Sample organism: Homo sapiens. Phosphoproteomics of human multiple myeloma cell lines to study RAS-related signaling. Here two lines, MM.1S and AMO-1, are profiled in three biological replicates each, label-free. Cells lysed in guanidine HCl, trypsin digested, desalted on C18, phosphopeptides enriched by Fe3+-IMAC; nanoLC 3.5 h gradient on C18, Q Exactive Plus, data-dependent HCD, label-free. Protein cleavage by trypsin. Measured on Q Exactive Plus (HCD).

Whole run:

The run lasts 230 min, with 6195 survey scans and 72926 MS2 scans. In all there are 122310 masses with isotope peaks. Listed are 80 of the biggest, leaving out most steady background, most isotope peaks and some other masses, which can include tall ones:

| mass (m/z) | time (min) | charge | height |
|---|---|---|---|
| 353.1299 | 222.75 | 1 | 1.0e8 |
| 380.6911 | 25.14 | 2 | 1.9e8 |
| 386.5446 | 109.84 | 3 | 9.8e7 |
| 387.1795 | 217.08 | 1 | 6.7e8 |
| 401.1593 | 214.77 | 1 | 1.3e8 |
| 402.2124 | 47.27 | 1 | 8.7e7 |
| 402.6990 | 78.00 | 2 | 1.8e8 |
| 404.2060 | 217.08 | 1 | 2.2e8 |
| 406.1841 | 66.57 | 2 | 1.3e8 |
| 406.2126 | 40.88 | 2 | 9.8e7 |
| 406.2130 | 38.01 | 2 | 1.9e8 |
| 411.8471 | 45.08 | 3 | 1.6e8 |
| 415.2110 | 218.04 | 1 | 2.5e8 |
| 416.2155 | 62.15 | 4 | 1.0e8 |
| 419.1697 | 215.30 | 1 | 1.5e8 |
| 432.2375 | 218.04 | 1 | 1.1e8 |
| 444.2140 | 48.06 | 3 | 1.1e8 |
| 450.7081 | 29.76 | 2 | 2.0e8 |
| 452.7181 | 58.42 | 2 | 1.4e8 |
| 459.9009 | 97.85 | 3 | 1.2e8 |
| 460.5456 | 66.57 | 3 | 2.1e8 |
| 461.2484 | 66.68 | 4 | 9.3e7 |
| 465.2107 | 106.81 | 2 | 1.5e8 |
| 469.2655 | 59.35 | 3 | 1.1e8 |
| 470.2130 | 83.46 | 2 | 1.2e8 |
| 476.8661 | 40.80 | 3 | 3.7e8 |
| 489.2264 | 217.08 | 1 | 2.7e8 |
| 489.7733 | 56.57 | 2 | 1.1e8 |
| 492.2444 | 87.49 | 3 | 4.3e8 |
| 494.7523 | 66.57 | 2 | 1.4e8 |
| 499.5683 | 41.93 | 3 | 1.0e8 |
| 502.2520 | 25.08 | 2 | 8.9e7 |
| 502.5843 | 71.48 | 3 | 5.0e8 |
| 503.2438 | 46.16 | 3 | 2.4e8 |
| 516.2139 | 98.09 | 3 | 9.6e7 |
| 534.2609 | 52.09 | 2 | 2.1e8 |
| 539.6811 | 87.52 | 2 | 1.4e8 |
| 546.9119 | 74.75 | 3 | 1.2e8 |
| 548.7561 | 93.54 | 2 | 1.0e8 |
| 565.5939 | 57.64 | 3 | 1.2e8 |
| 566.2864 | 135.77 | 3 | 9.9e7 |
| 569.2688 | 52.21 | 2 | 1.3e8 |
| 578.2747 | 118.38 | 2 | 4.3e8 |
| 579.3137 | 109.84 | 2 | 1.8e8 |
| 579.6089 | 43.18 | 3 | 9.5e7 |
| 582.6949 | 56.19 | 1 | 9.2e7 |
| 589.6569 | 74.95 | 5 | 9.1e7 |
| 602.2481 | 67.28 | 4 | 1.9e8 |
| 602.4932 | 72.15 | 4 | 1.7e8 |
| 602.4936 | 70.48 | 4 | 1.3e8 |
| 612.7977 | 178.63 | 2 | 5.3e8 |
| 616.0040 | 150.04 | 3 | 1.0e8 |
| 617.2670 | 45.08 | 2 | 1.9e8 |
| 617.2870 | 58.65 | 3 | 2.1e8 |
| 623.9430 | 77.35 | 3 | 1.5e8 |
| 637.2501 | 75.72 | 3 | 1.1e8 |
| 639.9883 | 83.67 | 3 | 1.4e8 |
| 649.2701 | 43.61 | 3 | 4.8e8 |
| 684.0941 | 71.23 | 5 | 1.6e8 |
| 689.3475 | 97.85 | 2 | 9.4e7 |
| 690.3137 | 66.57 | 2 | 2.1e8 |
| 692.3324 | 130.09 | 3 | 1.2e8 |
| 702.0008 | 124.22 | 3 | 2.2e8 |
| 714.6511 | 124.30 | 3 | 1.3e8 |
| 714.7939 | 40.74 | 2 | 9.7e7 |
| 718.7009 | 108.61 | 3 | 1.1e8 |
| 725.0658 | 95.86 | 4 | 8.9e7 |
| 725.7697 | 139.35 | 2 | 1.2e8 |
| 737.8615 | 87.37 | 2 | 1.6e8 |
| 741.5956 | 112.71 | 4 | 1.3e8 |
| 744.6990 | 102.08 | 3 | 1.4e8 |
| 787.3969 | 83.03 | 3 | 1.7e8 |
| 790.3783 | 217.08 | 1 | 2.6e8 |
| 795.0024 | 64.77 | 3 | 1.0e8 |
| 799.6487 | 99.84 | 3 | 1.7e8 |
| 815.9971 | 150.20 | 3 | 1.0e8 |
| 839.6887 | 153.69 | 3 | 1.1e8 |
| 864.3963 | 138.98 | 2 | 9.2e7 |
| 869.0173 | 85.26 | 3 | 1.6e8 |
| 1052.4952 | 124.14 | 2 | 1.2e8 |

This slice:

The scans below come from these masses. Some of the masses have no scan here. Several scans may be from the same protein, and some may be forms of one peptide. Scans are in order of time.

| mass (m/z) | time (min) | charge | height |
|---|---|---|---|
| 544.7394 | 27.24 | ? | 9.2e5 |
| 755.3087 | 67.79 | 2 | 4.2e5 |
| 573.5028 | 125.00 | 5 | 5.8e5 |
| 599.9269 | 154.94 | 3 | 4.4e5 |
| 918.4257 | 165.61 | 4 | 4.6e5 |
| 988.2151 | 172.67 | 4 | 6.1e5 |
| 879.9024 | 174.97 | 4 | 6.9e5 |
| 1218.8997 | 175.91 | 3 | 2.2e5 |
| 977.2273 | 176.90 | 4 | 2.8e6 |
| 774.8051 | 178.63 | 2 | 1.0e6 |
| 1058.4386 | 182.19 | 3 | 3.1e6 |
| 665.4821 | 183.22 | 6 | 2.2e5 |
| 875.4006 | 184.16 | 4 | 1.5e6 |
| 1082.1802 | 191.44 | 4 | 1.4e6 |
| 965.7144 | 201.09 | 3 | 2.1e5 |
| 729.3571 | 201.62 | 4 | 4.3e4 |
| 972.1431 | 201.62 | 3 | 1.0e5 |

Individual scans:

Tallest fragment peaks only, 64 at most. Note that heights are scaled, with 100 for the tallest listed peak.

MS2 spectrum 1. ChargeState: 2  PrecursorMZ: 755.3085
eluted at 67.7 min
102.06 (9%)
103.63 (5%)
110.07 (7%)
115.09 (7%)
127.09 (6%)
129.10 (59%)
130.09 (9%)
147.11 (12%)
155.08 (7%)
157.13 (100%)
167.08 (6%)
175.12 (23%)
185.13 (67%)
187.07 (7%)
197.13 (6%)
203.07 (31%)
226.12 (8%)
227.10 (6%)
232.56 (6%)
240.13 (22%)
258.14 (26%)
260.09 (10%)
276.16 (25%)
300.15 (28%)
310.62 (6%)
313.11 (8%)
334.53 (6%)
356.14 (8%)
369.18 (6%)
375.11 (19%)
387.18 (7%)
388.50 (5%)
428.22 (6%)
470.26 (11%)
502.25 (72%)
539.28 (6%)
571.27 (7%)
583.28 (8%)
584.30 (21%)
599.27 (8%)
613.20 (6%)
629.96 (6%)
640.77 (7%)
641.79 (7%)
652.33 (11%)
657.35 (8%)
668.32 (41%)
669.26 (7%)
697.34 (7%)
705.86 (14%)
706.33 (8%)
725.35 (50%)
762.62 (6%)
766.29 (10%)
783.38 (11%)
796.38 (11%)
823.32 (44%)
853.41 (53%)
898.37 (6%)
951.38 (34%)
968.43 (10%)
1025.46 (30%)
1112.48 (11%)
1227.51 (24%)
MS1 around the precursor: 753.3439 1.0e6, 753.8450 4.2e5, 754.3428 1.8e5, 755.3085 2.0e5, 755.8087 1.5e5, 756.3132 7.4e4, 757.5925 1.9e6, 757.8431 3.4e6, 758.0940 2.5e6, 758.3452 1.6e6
Possible identities:
1) LADSGDGAGPS(ph)PEEK (prob. 99%)
Peak assignments: 157.13 = a2, 502.25 = y4, 185.13 = b2, 129.10 = y1-18, 853.41 = y9-98, 725.35 = y7-98, 823.32 = y7, 668.32 = y6-98, 951.38 = y9, 203.07 = internal DS, 1025.46 = y11-98, 300.15 = b3, 258.14 = y2-18, 276.16 = y2, 1227.51 = y13-98, 375.11 = internal DSGD, 147.11 = y1, 1112.48 = y12-98, 796.38 = y8-98, 766.29 = y6, 968.43 = y10-98, 260.09 = internal DSG, 102.06 = imm E, 130.09 = y1-17, 706.33 = p-98^2, 356.14 = internal PEE, 571.27 = y5-98, 187.07 = internal AD, 155.08 = internal GP, 387.18 = b4, 127.09 = internal GP-28, 227.10 = internal PE, 369.18 = b4-18

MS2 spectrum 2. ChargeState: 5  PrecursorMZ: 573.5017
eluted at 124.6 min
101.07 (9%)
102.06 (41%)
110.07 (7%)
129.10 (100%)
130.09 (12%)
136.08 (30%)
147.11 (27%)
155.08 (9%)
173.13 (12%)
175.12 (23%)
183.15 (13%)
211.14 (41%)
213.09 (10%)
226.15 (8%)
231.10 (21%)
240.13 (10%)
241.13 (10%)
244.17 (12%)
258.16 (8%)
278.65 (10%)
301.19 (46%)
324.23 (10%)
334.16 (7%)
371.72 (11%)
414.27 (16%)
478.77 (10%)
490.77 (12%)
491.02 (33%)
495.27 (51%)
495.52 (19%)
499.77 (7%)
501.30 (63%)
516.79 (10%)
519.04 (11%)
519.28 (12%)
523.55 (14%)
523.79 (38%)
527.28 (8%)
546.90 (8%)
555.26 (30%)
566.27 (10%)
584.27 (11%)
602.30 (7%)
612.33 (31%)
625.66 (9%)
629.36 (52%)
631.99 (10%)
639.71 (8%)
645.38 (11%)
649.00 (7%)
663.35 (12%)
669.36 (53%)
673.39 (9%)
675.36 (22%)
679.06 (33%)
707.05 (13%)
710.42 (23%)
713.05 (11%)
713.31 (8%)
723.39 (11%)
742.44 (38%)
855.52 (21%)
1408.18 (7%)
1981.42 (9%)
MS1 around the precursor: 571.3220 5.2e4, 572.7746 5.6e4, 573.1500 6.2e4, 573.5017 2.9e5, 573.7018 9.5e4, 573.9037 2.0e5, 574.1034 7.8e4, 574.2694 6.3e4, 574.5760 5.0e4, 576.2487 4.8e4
Possible identities:
1) TRTS(ph)SSETEEKKPEKPLILQSLGPK (prob. 25%)
2) TRTSS(ph)SETEEKKPEKPLILQSLGPK (prob. 25%)
3) TRTSSS(ph)ETEEKKPEKPLILQSLGPK (prob. 20%)
4) TRTSSSET(ph)EEKKPEKPLILQSLGPK (prob. 15%)
5) another sequence or form (prob. 15%)
Too few site-determining ions to place the modification firmly.
Peak assignments for the leading candidate: 129.10 = y1-18, 501.30 = y5, 629.36 = y6, 301.19 = y3, 102.06 = imm E, 742.44 = y7, 679.06 = y18^3, 612.33 = y6-17, 147.11 = y1, 855.52 = y8, 414.27 = y4, 244.17 = y2, 130.09 = y1-17, 371.72 = y7^2, 645.38 = y17^3, 241.13 = b2-17, 324.23 = internal PLI, 101.07 = imm Q, 258.16 = b2, 226.15 = y2-18, 602.30 = b6-98

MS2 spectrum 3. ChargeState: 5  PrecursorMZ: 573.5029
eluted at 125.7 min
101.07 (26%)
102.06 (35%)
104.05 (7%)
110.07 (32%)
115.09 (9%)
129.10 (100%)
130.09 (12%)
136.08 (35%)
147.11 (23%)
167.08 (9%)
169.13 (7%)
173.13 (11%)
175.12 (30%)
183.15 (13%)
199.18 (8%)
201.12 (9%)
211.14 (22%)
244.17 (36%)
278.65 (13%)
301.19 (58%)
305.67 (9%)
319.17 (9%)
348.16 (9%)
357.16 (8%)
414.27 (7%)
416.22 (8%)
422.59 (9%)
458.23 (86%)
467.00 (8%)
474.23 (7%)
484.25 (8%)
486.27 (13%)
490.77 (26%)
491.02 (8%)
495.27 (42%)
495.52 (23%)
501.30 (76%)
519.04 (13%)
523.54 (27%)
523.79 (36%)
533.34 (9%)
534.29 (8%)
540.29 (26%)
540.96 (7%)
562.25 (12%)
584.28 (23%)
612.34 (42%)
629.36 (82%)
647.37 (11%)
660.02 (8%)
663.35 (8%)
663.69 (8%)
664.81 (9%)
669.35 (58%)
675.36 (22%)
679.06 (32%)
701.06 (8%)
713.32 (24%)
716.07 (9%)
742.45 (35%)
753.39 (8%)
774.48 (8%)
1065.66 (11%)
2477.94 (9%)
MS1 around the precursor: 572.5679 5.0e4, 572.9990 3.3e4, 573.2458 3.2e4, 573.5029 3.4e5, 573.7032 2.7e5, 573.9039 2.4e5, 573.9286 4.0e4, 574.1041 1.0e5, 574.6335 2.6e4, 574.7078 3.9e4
Possible identities:
1) T(ph)RTSSSETEEKKPEKPLILQSLGPK (prob. 25%)
2) TRTSSS(ph)ETEEKKPEKPLILQSLGPK (prob. 15%)
3) TRTSS(ph)SETEEKKPEKPLILQSLGPK (prob. 15%)
4) TRTS(ph)SSETEEKKPEKPLILQSLGPK (prob. 15%)
5) another sequence or form (prob. 30%)
Too few site-determining ions to place the modification firmly.
Peak assignments for the leading candidate: 129.10 = y1-18, 629.36 = y6, 501.30 = y5, 301.19 = y3, 612.34 = y6-17, 244.17 = y2, 102.06 = imm E, 742.45 = y7, 679.06 = y18^3, 101.07 = imm Q, 147.11 = y1, 130.09 = y1-17, 533.34 = y10^2, 774.48 = y14^2, 414.27 = y4

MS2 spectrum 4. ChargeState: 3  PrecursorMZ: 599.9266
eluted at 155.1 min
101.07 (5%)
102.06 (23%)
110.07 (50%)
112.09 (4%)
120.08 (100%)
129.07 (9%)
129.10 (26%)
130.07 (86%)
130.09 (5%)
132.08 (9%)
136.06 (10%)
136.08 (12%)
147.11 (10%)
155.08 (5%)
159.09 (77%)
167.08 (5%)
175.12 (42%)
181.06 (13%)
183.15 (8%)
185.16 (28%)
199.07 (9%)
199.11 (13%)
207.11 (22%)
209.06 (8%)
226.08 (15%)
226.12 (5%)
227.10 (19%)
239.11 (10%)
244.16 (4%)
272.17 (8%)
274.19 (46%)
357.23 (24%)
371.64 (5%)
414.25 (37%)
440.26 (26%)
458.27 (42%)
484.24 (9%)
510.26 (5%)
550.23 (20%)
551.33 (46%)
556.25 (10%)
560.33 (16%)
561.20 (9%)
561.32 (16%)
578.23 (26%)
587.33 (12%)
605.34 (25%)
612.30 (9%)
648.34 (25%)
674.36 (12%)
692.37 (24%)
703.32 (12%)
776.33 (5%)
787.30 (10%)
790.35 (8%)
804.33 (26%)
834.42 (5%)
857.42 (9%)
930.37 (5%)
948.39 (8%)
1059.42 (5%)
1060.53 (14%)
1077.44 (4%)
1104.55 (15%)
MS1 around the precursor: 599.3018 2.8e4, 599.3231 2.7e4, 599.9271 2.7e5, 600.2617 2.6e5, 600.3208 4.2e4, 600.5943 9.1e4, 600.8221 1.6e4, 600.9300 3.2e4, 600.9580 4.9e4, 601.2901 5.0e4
Possible identities:
1) ENNTHPEWSFTT(ph)VR (prob. 95%)
Peak assignments: 120.08 = imm F, 159.09 = imm W, 110.07 = imm H, 274.19 = y2, 458.27 = y4-98, 175.12 = y1, 578.23 = b5-18, 804.33 = b7-18, 605.34 = y5-98, 692.37 = y6-98, 357.23 = y3-98, 102.06 = a1, 550.23 = internal EWSF, 227.10 = internal PE, 226.08 = b2-18, 1104.55 = y9-98, 199.11 = internal PE-28, 703.32 = y5, 556.25 = y4, 239.11 = internal TH, 790.35 = y6, 1077.44 = b9-18, 112.09 = imm R-17

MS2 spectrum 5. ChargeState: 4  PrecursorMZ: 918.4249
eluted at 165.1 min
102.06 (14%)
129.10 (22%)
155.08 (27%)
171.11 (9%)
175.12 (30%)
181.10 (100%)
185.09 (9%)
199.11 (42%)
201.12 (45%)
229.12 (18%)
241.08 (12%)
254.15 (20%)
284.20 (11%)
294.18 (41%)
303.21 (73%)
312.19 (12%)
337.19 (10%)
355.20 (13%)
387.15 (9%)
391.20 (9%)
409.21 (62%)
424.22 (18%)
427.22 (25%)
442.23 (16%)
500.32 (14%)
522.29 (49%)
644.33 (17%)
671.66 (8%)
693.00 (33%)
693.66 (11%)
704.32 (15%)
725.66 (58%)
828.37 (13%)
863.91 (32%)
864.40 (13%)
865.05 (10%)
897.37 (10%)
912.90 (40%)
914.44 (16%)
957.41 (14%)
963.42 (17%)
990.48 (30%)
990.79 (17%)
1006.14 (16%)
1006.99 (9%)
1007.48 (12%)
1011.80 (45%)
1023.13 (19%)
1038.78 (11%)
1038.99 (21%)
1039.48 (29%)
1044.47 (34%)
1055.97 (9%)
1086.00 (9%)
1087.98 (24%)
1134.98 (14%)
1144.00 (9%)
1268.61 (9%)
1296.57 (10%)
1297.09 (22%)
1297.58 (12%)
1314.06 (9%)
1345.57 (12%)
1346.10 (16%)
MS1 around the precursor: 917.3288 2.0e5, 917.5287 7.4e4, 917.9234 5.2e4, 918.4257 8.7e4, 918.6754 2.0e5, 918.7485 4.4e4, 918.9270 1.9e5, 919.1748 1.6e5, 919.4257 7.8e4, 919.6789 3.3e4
Possible identities:
1) DLPTIPGVTSPSSDEPPM(ox)EASQSHLRNS(ph)PEDKR (prob. 50%)
2) DLPTIPGVTSPSSDEPPM(ox)EAS(ph)QSHLRNSPEDKR (prob. 20%)
3) DLPTIPGVTSPSSDEPPM(ox)EASQS(ph)HLRNSPEDKR (prob. 20%)
Too few site-determining ions to place the modification firmly.
Peak assignments for the leading candidate: 303.21 = y2, 409.21 = b4-18, 725.66 = y18^3, 522.29 = b5-18, 201.12 = a2, 294.18 = internal LPT-18, 1044.47 = y28^3, 990.48 = y17-98^2, 175.12 = y1, 427.22 = b4, 1087.98 = y18^2, 1038.99 = y18-98^2, 254.15 = internal PGV, 229.12 = b2, 644.33 = y5, 442.23 = internal PGVTS, 102.06 = imm E, 355.20 = internal PGVT, 1345.57 = y23^2, 312.19 = internal LPT, 1296.57 = y23-98^2, 897.37 = y23^3, 865.05 = y22^3, 387.15 = internal PSSD, 1144.00 = y19-17^2

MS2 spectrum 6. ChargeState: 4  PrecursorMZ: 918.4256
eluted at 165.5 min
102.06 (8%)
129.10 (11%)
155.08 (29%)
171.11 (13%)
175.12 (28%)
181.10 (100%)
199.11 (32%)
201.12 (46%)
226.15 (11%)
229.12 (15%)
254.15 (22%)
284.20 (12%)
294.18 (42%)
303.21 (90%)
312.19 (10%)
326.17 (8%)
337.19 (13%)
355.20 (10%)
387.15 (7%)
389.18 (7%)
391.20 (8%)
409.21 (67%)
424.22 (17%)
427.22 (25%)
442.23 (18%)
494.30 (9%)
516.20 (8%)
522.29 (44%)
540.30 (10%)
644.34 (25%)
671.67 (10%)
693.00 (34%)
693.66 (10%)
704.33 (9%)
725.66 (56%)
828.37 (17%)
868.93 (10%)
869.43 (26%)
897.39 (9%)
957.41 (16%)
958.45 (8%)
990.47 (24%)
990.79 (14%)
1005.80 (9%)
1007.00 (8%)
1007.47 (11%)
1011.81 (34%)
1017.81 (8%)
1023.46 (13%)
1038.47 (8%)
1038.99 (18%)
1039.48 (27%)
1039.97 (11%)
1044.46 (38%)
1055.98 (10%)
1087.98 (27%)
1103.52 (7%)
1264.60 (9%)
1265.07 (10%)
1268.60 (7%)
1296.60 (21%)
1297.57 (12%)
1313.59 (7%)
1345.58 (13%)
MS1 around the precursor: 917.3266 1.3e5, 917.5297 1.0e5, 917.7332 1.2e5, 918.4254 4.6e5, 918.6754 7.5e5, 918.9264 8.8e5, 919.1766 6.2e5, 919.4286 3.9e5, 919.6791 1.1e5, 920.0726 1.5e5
Possible identities:
1) DLPTIPGVTSPSSDEPPM(ox)EASQSHLRNS(ph)PEDKR (prob. 50%)
2) DLPTIPGVTSPSSDEPPM(ox)EAS(ph)QSHLRNSPEDKR (prob. 20%)
3) DLPTIPGVTSPSSDEPPM(ox)EASQS(ph)HLRNSPEDKR (prob. 20%)
Too few site-determining ions to place the modification firmly.
Peak assignments for the leading candidate: 181.10 = internal PT-18, 303.21 = y2, 409.21 = b4-18, 725.66 = y18^3, 201.12 = a2, 522.29 = b5-18, 294.18 = internal LPT-18, 1044.46 = y28^3, 199.11 = internal PT, 155.08 = internal PG, 175.12 = y1, 1087.98 = y18^2, 427.22 = b4, 644.34 = y5, 990.47 = y17-98^2, 254.15 = internal PGV, 1296.60 = y23-98^2, 1038.99 = y18-98^2, 442.23 = internal PGVTS, 229.12 = b2, 1345.58 = y23^2, 171.11 = internal PT-28, 312.19 = internal LPT, 355.20 = internal PGVT, 1055.98 = y18-64^2, 540.30 = b5, 897.39 = y23^3, 326.17 = b3, 102.06 = imm E, 516.20 = internal PSSDE, 387.15 = internal PSSD, 1103.52 = y19-98^2

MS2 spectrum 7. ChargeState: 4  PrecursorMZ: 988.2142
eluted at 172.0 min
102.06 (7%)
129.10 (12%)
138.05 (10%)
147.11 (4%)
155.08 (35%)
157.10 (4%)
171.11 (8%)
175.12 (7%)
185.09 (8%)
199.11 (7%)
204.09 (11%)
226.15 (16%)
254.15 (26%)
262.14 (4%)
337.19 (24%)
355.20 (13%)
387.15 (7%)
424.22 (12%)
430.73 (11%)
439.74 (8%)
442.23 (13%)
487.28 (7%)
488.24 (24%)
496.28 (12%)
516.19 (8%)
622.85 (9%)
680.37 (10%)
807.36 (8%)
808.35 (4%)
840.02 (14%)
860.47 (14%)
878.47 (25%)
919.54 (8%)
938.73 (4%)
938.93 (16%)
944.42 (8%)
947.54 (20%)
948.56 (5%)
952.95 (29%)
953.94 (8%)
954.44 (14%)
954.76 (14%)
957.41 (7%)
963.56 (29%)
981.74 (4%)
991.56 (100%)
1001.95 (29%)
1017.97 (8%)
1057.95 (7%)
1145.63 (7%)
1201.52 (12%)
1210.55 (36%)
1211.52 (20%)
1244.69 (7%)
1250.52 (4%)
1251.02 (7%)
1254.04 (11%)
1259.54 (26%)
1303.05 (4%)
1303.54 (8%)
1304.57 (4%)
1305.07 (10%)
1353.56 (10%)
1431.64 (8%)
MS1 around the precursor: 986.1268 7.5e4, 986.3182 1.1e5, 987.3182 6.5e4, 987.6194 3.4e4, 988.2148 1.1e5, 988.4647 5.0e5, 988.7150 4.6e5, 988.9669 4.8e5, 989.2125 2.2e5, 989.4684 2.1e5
Possible identities:
1) TPPRDLPTIPGVTSPSSDEPPMEASQSHLRNS(ph)PEDK (prob. 65%)
2) TPPRDLPTIPGVTSPSSDEPPMEASQS(ph)HLRNSPEDK (prob. 15%)
3) TPPRDLPTIPGVTSPSSDEPPMEAS(ph)QSHLRNSPEDK (prob. 10%)
Too few site-determining ions to place the modification firmly.
Peak assignments for the leading candidate: 991.56 = b9, 1210.55 = y22-98^2, 155.08 = internal PG, 1001.95 = y17^2, 952.95 = y17-98^2, 963.56 = a9, 1259.54 = y22^2, 254.15 = internal PGV, 878.47 = b8, 488.24 = y4, 860.47 = b8-18, 954.76 = y26^3, 840.02 = y22^3, 355.20 = internal PGVT, 442.23 = internal PGVTS, 129.10 = y1-18, 496.28 = b9^2, 430.73 = b8-18^2, 1254.04 = y23-98^2, 1353.56 = y24^2, 1305.07 = y24-98^2 isotope, 680.37 = b6, 622.85 = b12^2, 1303.54 = y23^2 isotope, 439.74 = b8^2, 944.42 = y16-18^2, 171.11 = a2, 516.19 = internal PSSDE, 185.09 = internal SP, 1145.63 = b11, 1244.69 = b12, 1251.02 = y22-17^2, 102.06 = imm E, 1057.95 = y18-17^2, 199.11 = b2, 487.28 = b9-18^2, 387.15 = internal PSSD, 1304.57 = y24-98^2, 1250.52 = y22-18^2, 157.10 = internal GV, 262.14 = y2, 1303.05 = y23^2, 147.11 = y1

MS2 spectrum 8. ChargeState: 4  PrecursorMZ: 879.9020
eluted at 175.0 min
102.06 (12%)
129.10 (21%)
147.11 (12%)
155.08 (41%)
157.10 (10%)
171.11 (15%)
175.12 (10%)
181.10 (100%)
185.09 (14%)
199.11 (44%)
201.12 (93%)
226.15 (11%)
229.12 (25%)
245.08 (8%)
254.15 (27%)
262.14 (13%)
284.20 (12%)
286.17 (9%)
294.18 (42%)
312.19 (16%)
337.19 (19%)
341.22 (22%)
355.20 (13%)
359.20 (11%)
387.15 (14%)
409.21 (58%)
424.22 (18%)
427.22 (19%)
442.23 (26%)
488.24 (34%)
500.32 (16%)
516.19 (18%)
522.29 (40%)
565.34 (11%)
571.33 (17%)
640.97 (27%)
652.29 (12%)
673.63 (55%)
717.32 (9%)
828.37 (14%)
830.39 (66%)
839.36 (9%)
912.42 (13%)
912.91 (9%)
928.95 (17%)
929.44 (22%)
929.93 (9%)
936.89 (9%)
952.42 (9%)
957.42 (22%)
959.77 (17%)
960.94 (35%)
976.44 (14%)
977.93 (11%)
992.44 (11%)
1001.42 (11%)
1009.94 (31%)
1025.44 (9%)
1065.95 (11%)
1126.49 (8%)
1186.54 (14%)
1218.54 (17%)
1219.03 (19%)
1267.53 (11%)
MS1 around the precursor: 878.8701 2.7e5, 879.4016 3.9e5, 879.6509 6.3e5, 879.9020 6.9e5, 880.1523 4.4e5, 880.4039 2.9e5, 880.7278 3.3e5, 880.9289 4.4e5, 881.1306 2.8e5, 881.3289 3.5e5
Possible identities:
1) DLPTIPGVTSPSSDEPPM(ox)EASQSHLRNS(ph)PEDK via the M+2 peak (prob. 60%)
2) DLPTIPGVTSPSSDEPPM(ox)EAS(ph)QSHLRNSPEDK via the M+2 peak (prob. 15%)
3) DLPTIPGVTSPSSDEPPM(ox)EASQS(ph)HLRNSPEDK via the M+2 peak (prob. 15%)
Too few site-determining ions to place the modification firmly.
Peak assignments for the leading candidate: 201.12 = a2, 409.21 = b4-18, 673.63 = y17^3, 294.18 = internal LPT-18, 522.29 = b5-18, 960.94 = y17-98^2, 488.24 = y4, 1009.94 = y17^2, 254.15 = internal PGV, 442.23 = internal PGVTS, 229.12 = b2, 129.10 = y1-18, 427.22 = b4, 516.19 = internal PSSDE, 1218.54 = y22-98^2, 312.19 = internal LPT, 387.15 = internal PSSD, 355.20 = internal PGVT, 262.14 = y2, 912.42 = y16-98^2, 102.06 = imm E, 147.11 = y1, 1001.42 = y17-17^2, 977.93 = y17-64^2, 1065.95 = y18-17^2, 992.44 = y27^3, 1267.53 = y22^2, 565.34 = internal PTIPGV, 839.36 = y14^2, 1126.49 = y20-98^2

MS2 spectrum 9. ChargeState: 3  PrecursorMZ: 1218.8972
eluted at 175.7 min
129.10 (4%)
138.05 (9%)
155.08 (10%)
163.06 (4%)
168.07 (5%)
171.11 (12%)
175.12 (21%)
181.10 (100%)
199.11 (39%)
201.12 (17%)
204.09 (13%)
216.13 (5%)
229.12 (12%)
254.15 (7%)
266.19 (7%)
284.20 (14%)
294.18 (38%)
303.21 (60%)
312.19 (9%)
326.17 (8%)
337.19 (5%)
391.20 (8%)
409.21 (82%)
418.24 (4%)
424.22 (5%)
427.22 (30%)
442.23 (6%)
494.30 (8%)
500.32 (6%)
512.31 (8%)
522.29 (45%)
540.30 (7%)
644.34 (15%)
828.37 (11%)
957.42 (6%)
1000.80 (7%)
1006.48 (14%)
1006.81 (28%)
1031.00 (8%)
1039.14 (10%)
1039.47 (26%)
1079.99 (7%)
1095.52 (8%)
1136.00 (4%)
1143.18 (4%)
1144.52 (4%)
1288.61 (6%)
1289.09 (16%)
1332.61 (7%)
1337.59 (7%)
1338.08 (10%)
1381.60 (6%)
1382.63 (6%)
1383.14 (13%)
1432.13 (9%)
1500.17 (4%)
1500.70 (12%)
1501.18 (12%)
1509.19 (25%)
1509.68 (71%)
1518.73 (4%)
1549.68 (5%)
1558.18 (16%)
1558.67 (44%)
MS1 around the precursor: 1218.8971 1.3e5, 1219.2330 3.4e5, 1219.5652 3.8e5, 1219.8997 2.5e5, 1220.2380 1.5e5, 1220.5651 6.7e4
Possible identities:
1) DLPTIPGVTSPSSDEPPMEASQSHLRNS(ph)PEDKR (prob. 55%)
2) DLPTIPGVTSPSSDEPPMEASQS(ph)HLRNSPEDKR (prob. 20%)
3) DLPTIPGVTSPSSDEPPMEAS(ph)QSHLRNSPEDKR (prob. 15%)
Too few site-determining ions to place the modification firmly.
Peak assignments for the leading candidate: 181.10 = internal PT-18, 409.21 = b4-18, 1509.68 = y27^2, 303.21 = y2, 522.29 = b5-18, 199.11 = internal PT, 294.18 = internal LPT-18, 427.22 = b4, 175.12 = y1, 201.12 = a2, 644.34 = y5, 1383.14 = y25-98^2 isotope, 229.12 = b2, 171.11 = internal PT-28, 155.08 = internal PG, 312.19 = internal LPT, 512.31 = a5, 1095.52 = y19-98^2, 326.17 = b3, 1031.00 = y18-98^2, 1337.59 = y23^2, 254.15 = internal PGV, 540.30 = b5, 1079.99 = y18^2, 1288.61 = y23-98^2, 442.23 = internal PGVTS, 1382.63 = y25-98^2, 1549.68 = y28-17^2, 1136.00 = y19-17^2, 1144.52 = y19^2, 418.24 = y3

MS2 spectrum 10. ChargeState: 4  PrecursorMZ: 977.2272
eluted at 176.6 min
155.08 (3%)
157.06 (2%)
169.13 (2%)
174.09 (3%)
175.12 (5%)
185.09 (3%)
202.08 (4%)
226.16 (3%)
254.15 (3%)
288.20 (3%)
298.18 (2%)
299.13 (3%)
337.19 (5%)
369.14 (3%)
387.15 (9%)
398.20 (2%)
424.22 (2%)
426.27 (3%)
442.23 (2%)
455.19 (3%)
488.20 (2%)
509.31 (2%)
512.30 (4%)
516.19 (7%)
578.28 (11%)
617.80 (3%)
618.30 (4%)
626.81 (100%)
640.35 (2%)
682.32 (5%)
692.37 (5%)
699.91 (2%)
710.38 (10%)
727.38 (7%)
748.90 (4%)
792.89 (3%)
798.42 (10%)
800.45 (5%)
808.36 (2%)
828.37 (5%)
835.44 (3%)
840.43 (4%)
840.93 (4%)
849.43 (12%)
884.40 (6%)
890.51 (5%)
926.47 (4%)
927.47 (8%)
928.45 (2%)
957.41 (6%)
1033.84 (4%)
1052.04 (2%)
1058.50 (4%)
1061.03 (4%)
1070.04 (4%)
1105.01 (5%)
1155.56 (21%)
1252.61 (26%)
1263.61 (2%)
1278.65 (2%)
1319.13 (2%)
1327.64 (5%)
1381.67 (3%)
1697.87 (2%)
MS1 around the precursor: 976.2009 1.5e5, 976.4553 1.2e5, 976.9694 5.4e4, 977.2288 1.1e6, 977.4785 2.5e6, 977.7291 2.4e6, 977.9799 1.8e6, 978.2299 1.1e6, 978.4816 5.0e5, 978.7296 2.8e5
Possible identities:
1) NSPVTKT(ph)PPRDLPTIPGVTSPSSDEPPMEASQSHLR (prob. 65%)
2) NSPVT(ph)KTPPRDLPTIPGVTSPSSDEPPMEASQSHLR (prob. 30%)
Too few site-determining ions to place the modification firmly.
Peak assignments for the leading candidate: 626.81 = y11^2, 1252.61 = y11, 1155.56 = y10, 849.43 = b15^2, 578.28 = y10^2, 798.42 = y7, 710.38 = b7-98, 387.15 = internal PSSD, 927.47 = y8, 727.38 = y6, 516.19 = internal PSSDE, 884.40 = y16^2, 1105.01 = y21^2, 175.12 = y1, 1327.64 = b25^2, 682.32 = y12-18^2, 800.45 = b15-98^2, 840.93 = b15-17^2, 512.30 = y4, 1061.03 = b20-18^2, 1058.50 = y9, 202.08 = b2, 926.47 = b17^2, 618.30 = y11-17^2, 840.43 = b15-18^2, 1070.04 = b20^2, 155.08 = internal PG, 174.09 = a2, 455.19 = internal EPPM, 254.15 = internal PGV, 185.09 = internal SP, 288.20 = y2, 792.89 = b14^2, 617.80 = y11-18^2, 299.13 = b3, 426.27 = internal PVTK, 442.23 = internal PGVTS, 398.20 = b4, 1697.87 = b15, 1278.65 = b25-98^2, 808.36 = b7, 640.35 = y5, 1319.13 = b25-17^2, 298.18 = internal PVT

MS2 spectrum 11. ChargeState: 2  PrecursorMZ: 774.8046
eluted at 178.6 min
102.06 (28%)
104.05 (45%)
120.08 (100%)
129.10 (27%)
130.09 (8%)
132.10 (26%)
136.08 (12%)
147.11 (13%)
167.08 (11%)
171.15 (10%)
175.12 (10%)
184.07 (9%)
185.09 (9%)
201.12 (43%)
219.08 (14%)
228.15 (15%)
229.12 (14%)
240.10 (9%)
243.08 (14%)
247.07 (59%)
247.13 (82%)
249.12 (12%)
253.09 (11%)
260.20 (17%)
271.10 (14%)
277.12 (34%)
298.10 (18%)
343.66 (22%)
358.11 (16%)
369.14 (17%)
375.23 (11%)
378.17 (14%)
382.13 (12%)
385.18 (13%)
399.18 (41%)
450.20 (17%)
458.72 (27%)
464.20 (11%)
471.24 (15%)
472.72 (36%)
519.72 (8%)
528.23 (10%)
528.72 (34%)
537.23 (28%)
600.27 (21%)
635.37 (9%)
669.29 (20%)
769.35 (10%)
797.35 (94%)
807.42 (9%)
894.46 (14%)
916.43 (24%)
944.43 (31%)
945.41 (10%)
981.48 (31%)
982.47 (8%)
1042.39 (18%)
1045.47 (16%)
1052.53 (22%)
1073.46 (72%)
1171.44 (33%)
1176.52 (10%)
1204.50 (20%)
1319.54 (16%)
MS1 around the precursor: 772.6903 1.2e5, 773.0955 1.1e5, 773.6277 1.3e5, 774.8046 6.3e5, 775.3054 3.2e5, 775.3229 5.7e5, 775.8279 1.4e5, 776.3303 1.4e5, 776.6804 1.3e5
Possible identities:
1) RAGGEES(ph)QFEMDI (prob. 99%)
Peak assignments: 120.08 = imm F, 797.35 = b8-98, 247.13 = y2, 1073.46 = b10-98, 247.07 = internal MD, 104.05 = imm M, 399.18 = b8-98^2, 472.72 = b9-98^2, 277.12 = internal FE, 1171.44 = b10, 944.43 = b9-98, 537.23 = b10-98^2, 102.06 = imm E, 132.10 = y1, 600.27 = b6, 669.29 = b7-98, 1204.50 = b11-98, 1042.39 = b9, 1319.54 = b12-98, 228.15 = b2, 378.17 = y3, 219.08 = internal MD-28, 229.12 = y2-18, 249.12 = internal FE-28

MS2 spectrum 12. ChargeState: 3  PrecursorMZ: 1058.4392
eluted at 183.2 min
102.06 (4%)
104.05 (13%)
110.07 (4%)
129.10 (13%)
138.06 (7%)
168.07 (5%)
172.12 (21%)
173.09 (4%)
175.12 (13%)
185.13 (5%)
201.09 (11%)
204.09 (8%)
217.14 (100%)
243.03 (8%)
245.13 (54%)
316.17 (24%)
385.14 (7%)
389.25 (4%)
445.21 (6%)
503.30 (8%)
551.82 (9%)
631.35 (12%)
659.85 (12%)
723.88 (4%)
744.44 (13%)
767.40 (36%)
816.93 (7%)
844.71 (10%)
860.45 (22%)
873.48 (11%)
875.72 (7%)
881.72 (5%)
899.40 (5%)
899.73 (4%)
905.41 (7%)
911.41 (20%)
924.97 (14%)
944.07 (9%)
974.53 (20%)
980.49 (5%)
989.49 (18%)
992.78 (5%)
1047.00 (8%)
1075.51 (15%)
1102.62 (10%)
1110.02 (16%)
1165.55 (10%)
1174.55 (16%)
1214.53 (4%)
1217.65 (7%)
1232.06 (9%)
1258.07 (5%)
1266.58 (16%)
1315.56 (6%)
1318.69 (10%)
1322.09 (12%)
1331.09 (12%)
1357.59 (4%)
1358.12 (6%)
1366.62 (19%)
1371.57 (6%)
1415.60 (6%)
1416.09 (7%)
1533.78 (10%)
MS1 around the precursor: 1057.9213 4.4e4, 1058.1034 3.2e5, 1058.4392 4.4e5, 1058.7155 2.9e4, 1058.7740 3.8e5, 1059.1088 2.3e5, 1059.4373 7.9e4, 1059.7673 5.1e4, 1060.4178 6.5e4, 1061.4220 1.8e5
Possible identities: unassigned

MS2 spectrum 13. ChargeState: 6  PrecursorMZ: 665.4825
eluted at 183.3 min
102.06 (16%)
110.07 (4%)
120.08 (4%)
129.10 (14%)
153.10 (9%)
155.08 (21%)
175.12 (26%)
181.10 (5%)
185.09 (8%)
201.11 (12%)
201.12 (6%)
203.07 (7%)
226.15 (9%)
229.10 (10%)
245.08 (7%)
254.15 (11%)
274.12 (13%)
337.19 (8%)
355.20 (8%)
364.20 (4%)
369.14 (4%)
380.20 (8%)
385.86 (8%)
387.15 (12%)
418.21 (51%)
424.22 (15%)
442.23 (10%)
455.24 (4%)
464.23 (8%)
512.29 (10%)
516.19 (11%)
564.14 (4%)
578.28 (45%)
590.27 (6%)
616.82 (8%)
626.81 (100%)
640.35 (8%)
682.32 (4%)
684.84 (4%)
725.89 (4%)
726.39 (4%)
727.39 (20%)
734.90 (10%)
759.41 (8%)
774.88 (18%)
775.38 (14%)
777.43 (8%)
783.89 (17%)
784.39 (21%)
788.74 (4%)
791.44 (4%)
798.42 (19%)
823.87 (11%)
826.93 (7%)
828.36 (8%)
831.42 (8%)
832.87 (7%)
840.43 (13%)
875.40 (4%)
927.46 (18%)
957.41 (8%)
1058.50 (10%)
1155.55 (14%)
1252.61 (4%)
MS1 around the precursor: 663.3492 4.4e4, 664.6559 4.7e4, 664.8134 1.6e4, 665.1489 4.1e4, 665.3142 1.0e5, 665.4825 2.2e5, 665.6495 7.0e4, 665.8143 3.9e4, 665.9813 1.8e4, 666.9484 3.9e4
Possible identities:
1) NS(ph)PVTKT(ph)PPRDLPTIPGVTSPSSDEPPMEASQSHLR via the M+2 peak (prob. 70%)
2) NS(ph)PVT(ph)KTPPRDLPTIPGVTSPSSDEPPMEASQSHLR via the M+2 peak (prob. 15%)
3) another sequence or form (prob. 15%)
Too few site-determining ions to place the modification firmly.
Peak assignments for the leading candidate: 626.81 = y11^2, 418.21 = y11^3, 578.28 = y10^2, 175.12 = y1, 155.08 = internal PG, 784.39 = b14-98^2 isotope, 727.39 = y6, 798.42 = y7, 927.46 = y8, 783.89 = b14-98^2, 102.06 = imm E, 1155.55 = y10, 840.43 = b15-98^2, 201.11 = internal PM-28, 387.15 = internal PSSD, 254.15 = internal PGV, 823.87 = b14-18^2, 516.19 = internal PSSDE, 512.29 = y4, 1058.50 = y9, 442.23 = internal PGVTS, 229.10 = internal PM, 355.20 = internal PGVT, 380.20 = b4-98, 640.35 = y5, 464.23 = y8^2, 385.86 = y10^3, 185.09 = internal SP, 832.87 = b14^2, 245.08 = internal DE, 203.07 = internal SD, 201.12 = internal VT, 684.84 = b12-98^2, 1252.61 = y11, 110.07 = imm H, 875.40 = y16-18^2, 682.32 = y12-18^2, 364.20 = y6^2

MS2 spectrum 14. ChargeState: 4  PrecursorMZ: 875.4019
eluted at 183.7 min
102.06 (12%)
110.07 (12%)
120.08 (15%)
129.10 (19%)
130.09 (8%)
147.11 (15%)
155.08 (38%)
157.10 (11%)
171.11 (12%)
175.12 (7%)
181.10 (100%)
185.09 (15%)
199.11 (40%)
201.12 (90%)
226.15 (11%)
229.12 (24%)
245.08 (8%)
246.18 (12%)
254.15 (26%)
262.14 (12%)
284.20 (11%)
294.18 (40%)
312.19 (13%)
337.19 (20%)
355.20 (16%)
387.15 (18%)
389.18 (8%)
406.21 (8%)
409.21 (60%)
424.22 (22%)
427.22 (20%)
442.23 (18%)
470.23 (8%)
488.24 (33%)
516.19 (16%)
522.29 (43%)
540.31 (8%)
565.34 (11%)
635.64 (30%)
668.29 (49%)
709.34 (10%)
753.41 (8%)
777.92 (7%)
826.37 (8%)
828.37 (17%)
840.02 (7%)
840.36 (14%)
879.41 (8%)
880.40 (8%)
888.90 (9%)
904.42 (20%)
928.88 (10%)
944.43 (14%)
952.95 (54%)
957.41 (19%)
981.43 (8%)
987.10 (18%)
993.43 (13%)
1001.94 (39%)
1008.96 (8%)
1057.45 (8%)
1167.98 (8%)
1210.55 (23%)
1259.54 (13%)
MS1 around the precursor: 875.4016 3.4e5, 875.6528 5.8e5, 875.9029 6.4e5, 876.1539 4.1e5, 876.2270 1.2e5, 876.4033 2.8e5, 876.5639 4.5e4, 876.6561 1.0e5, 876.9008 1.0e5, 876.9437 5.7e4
Possible identities:
1) DLPTIPGVTSPSSDEPPMEASQSHLRNS(ph)PEDK (prob. 60%)
2) DLPTIPGVTSPSSDEPPMEAS(ph)QSHLRNSPEDK (prob. 15%)
3) DLPTIPGVTSPSSDEPPMEASQS(ph)HLRNSPEDK (prob. 10%)
Too few site-determining ions to place the modification firmly.
Peak assignments for the leading candidate: 181.10 = internal PT-18, 201.12 = a2, 409.21 = b4-18, 952.95 = y17-98^2, 668.29 = y17^3, 522.29 = b5-18, 199.11 = internal PT, 294.18 = internal LPT-18, 1001.94 = y17^2, 155.08 = internal PG, 488.24 = y4, 254.15 = internal PGV, 229.12 = b2, 1210.55 = y22-98^2, 904.42 = y16-98^2, 427.22 = b4, 129.10 = y1-18, 987.10 = y27^3, 387.15 = internal PSSD, 442.23 = internal PGVTS, 355.20 = internal PGVT, 516.19 = internal PSSDE, 147.11 = y1, 185.09 = internal SP, 312.19 = internal LPT, 993.43 = y17-17^2, 1259.54 = y22^2, 171.11 = internal PT-28, 110.07 = imm H, 102.06 = imm E, 262.14 = y2, 157.10 = internal GV, 565.34 = internal PTIPGV, 1057.45 = y18-18^2, 130.09 = y1-17, 470.23 = y4-18, 540.31 = b5, 245.08 = internal DE, 840.02 = y22^3

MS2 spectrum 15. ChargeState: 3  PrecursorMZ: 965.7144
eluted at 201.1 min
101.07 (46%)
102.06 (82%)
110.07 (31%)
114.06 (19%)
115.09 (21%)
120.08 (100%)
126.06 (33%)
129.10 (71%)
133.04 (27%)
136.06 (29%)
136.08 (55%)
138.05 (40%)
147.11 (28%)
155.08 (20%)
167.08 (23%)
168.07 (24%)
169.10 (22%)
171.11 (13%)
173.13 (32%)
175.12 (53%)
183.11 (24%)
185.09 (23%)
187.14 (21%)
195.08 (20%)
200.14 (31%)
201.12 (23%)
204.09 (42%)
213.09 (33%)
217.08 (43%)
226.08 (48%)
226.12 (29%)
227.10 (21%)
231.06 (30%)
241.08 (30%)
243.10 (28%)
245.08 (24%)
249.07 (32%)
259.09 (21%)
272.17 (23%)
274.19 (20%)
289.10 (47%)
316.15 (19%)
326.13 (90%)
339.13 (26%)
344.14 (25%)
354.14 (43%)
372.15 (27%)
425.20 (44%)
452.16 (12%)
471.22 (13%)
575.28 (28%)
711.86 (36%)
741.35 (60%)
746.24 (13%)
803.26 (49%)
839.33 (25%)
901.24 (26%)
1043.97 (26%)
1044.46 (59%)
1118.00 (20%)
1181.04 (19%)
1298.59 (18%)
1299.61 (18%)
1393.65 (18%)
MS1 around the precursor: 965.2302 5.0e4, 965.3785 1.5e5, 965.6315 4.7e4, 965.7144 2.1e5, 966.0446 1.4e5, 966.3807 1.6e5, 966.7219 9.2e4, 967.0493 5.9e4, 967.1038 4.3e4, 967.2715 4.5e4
Possible identities:
1) ENQVVELHYDAIC(cam)QYMGPS(ph)DTDDD via the M+1 peak (prob. 50%)
2) ENQVVELHYDAIC(cam)QYMGPSDT(ph)DDD via the M+1 peak (prob. 35%)
Too few site-determining ions to place the modification firmly.
Peak assignments for the leading candidate: 102.06 = a1, 136.08 = imm Y, 803.26 = y8-98, 226.08 = b2-18, 101.07 = imm Q, 354.14 = b3-18, 249.07 = y2, 110.07 = imm H, 231.06 = y2-18, 133.04 = imm C(cam), 372.15 = b3, 901.24 = y8, 1298.59 = b11, 471.22 = b4, 746.24 = y7-98, 452.16 = internal C(cam)QY

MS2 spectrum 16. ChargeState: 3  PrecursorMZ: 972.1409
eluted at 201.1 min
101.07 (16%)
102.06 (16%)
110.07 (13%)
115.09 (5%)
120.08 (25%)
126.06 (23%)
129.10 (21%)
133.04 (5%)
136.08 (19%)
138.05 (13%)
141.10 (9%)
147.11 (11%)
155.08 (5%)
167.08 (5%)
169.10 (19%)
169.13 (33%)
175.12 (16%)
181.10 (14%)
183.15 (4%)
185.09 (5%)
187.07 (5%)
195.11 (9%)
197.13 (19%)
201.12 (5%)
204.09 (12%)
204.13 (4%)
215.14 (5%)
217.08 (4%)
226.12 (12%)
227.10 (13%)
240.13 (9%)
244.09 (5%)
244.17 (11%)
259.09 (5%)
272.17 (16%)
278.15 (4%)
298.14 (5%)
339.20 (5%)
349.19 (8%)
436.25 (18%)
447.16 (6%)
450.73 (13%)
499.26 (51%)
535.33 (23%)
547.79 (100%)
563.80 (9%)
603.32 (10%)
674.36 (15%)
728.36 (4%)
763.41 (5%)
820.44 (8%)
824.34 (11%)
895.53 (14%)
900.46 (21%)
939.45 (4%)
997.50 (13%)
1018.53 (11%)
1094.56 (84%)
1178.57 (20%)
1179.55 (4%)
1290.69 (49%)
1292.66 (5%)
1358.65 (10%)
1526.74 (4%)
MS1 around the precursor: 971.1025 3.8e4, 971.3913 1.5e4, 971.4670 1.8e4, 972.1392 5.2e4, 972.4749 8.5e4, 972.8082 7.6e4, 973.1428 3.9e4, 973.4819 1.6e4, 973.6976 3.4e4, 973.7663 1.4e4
Possible identities:
1) VPPLQPMGPTC(cam)PT(ph)PAPVPPPEAPSPFR (prob. 98%)
Peak assignments: 547.79 = y10^2, 1094.56 = y10, 499.26 = y9^2, 1290.69 = y12, 169.13 = a2, 120.08 = imm F, 535.33 = b5, 900.46 = y8, 1178.57 = b11, 197.13 = b2, 169.10 = internal PA, 436.25 = internal PPLQ, 101.07 = imm Q, 102.06 = imm E, 175.12 = y1, 674.36 = y6, 450.73 = y8^2, 997.50 = y9, 227.10 = internal PE, 226.12 = internal QP, 1018.53 = b10, 1358.65 = b13-98, 603.32 = y5, 141.10 = internal PA-28, 195.11 = internal PP, 820.44 = b8, 447.16 = internal PT(ph)PA, 339.20 = internal PLQ, 167.08 = internal PS-18, 155.08 = internal GP, 298.14 = internal PEA, 763.41 = b7, 185.09 = internal PS, 133.04 = imm C(cam), 1526.74 = b15-98

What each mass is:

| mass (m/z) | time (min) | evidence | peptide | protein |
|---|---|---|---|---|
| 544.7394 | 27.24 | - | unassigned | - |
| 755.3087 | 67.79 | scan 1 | LADSGDGAGPS(ph)PEEK | GPKOW |
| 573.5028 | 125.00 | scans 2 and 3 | TRTS(ph)SSETEEKKPEKPLILQSLGPK (site uncertain) | CD2AP |
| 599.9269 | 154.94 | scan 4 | ENNTHPEWSFTT(ph)VR | STK26 |
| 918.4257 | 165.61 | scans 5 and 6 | DLPTIPGVTSPSSDEPPM(ox)EASQSHLRNS(ph)PEDKR (site uncertain) | EIF4EBP1 |
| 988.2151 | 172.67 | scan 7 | TPPRDLPTIPGVTSPSSDEPPMEASQSHLRNS(ph)PEDK (site uncertain) | EIF4EBP1 |
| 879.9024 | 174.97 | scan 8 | DLPTIPGVTSPSSDEPPM(ox)EASQSHLRNS(ph)PEDK via the M+2 peak (site uncertain) | EIF4EBP1 |
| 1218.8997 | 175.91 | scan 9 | DLPTIPGVTSPSSDEPPMEASQSHLRNS(ph)PEDKR (site uncertain) | EIF4EBP1 |
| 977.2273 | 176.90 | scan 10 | NSPVTKT(ph)PPRDLPTIPGVTSPSSDEPPMEASQSHLR (site uncertain) | EIF4EBP1 |
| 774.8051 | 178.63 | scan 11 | RAGGEES(ph)QFEMDI | EIF4EBP1 |
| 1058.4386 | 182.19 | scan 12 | unassigned | - |
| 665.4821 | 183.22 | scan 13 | NS(ph)PVTKT(ph)PPRDLPTIPGVTSPSSDEPPMEASQSHLR via the M+2 peak (site uncertain) | EIF4EBP1 |
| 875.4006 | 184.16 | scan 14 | DLPTIPGVTSPSSDEPPMEASQSHLRNS(ph)PEDK (site uncertain) | EIF4EBP1 |
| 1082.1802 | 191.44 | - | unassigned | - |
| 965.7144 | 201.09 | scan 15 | ENQVVELHYDAIC(cam)QYMGPS(ph)DTDDD via the M+1 peak (site uncertain) | GPKOW |
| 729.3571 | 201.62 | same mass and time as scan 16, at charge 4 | VPPLQPMGPTC(cam)PT(ph)PAPVPPPEAPSPFR | PELP1 |
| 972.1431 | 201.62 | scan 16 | VPPLQPMGPTC(cam)PT(ph)PAPVPPPEAPSPFR | PELP1 |

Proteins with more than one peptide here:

- Scans 1 and 15: 2 peptides of G-patch domain and KOW motifs-containing protein (GPKOW, Q92917). These scans cover residues 32-46 and 453-476 of its 476 residues.
- Scans 5, 6, 7, 8, 9, 10, 11, 13 and 14: 5 peptides of Eukaryotic translation initiation factor 4E-binding protein 1 (EIF4EBP1, Q13541). These scans cover residues 64-118 of its 118 residues.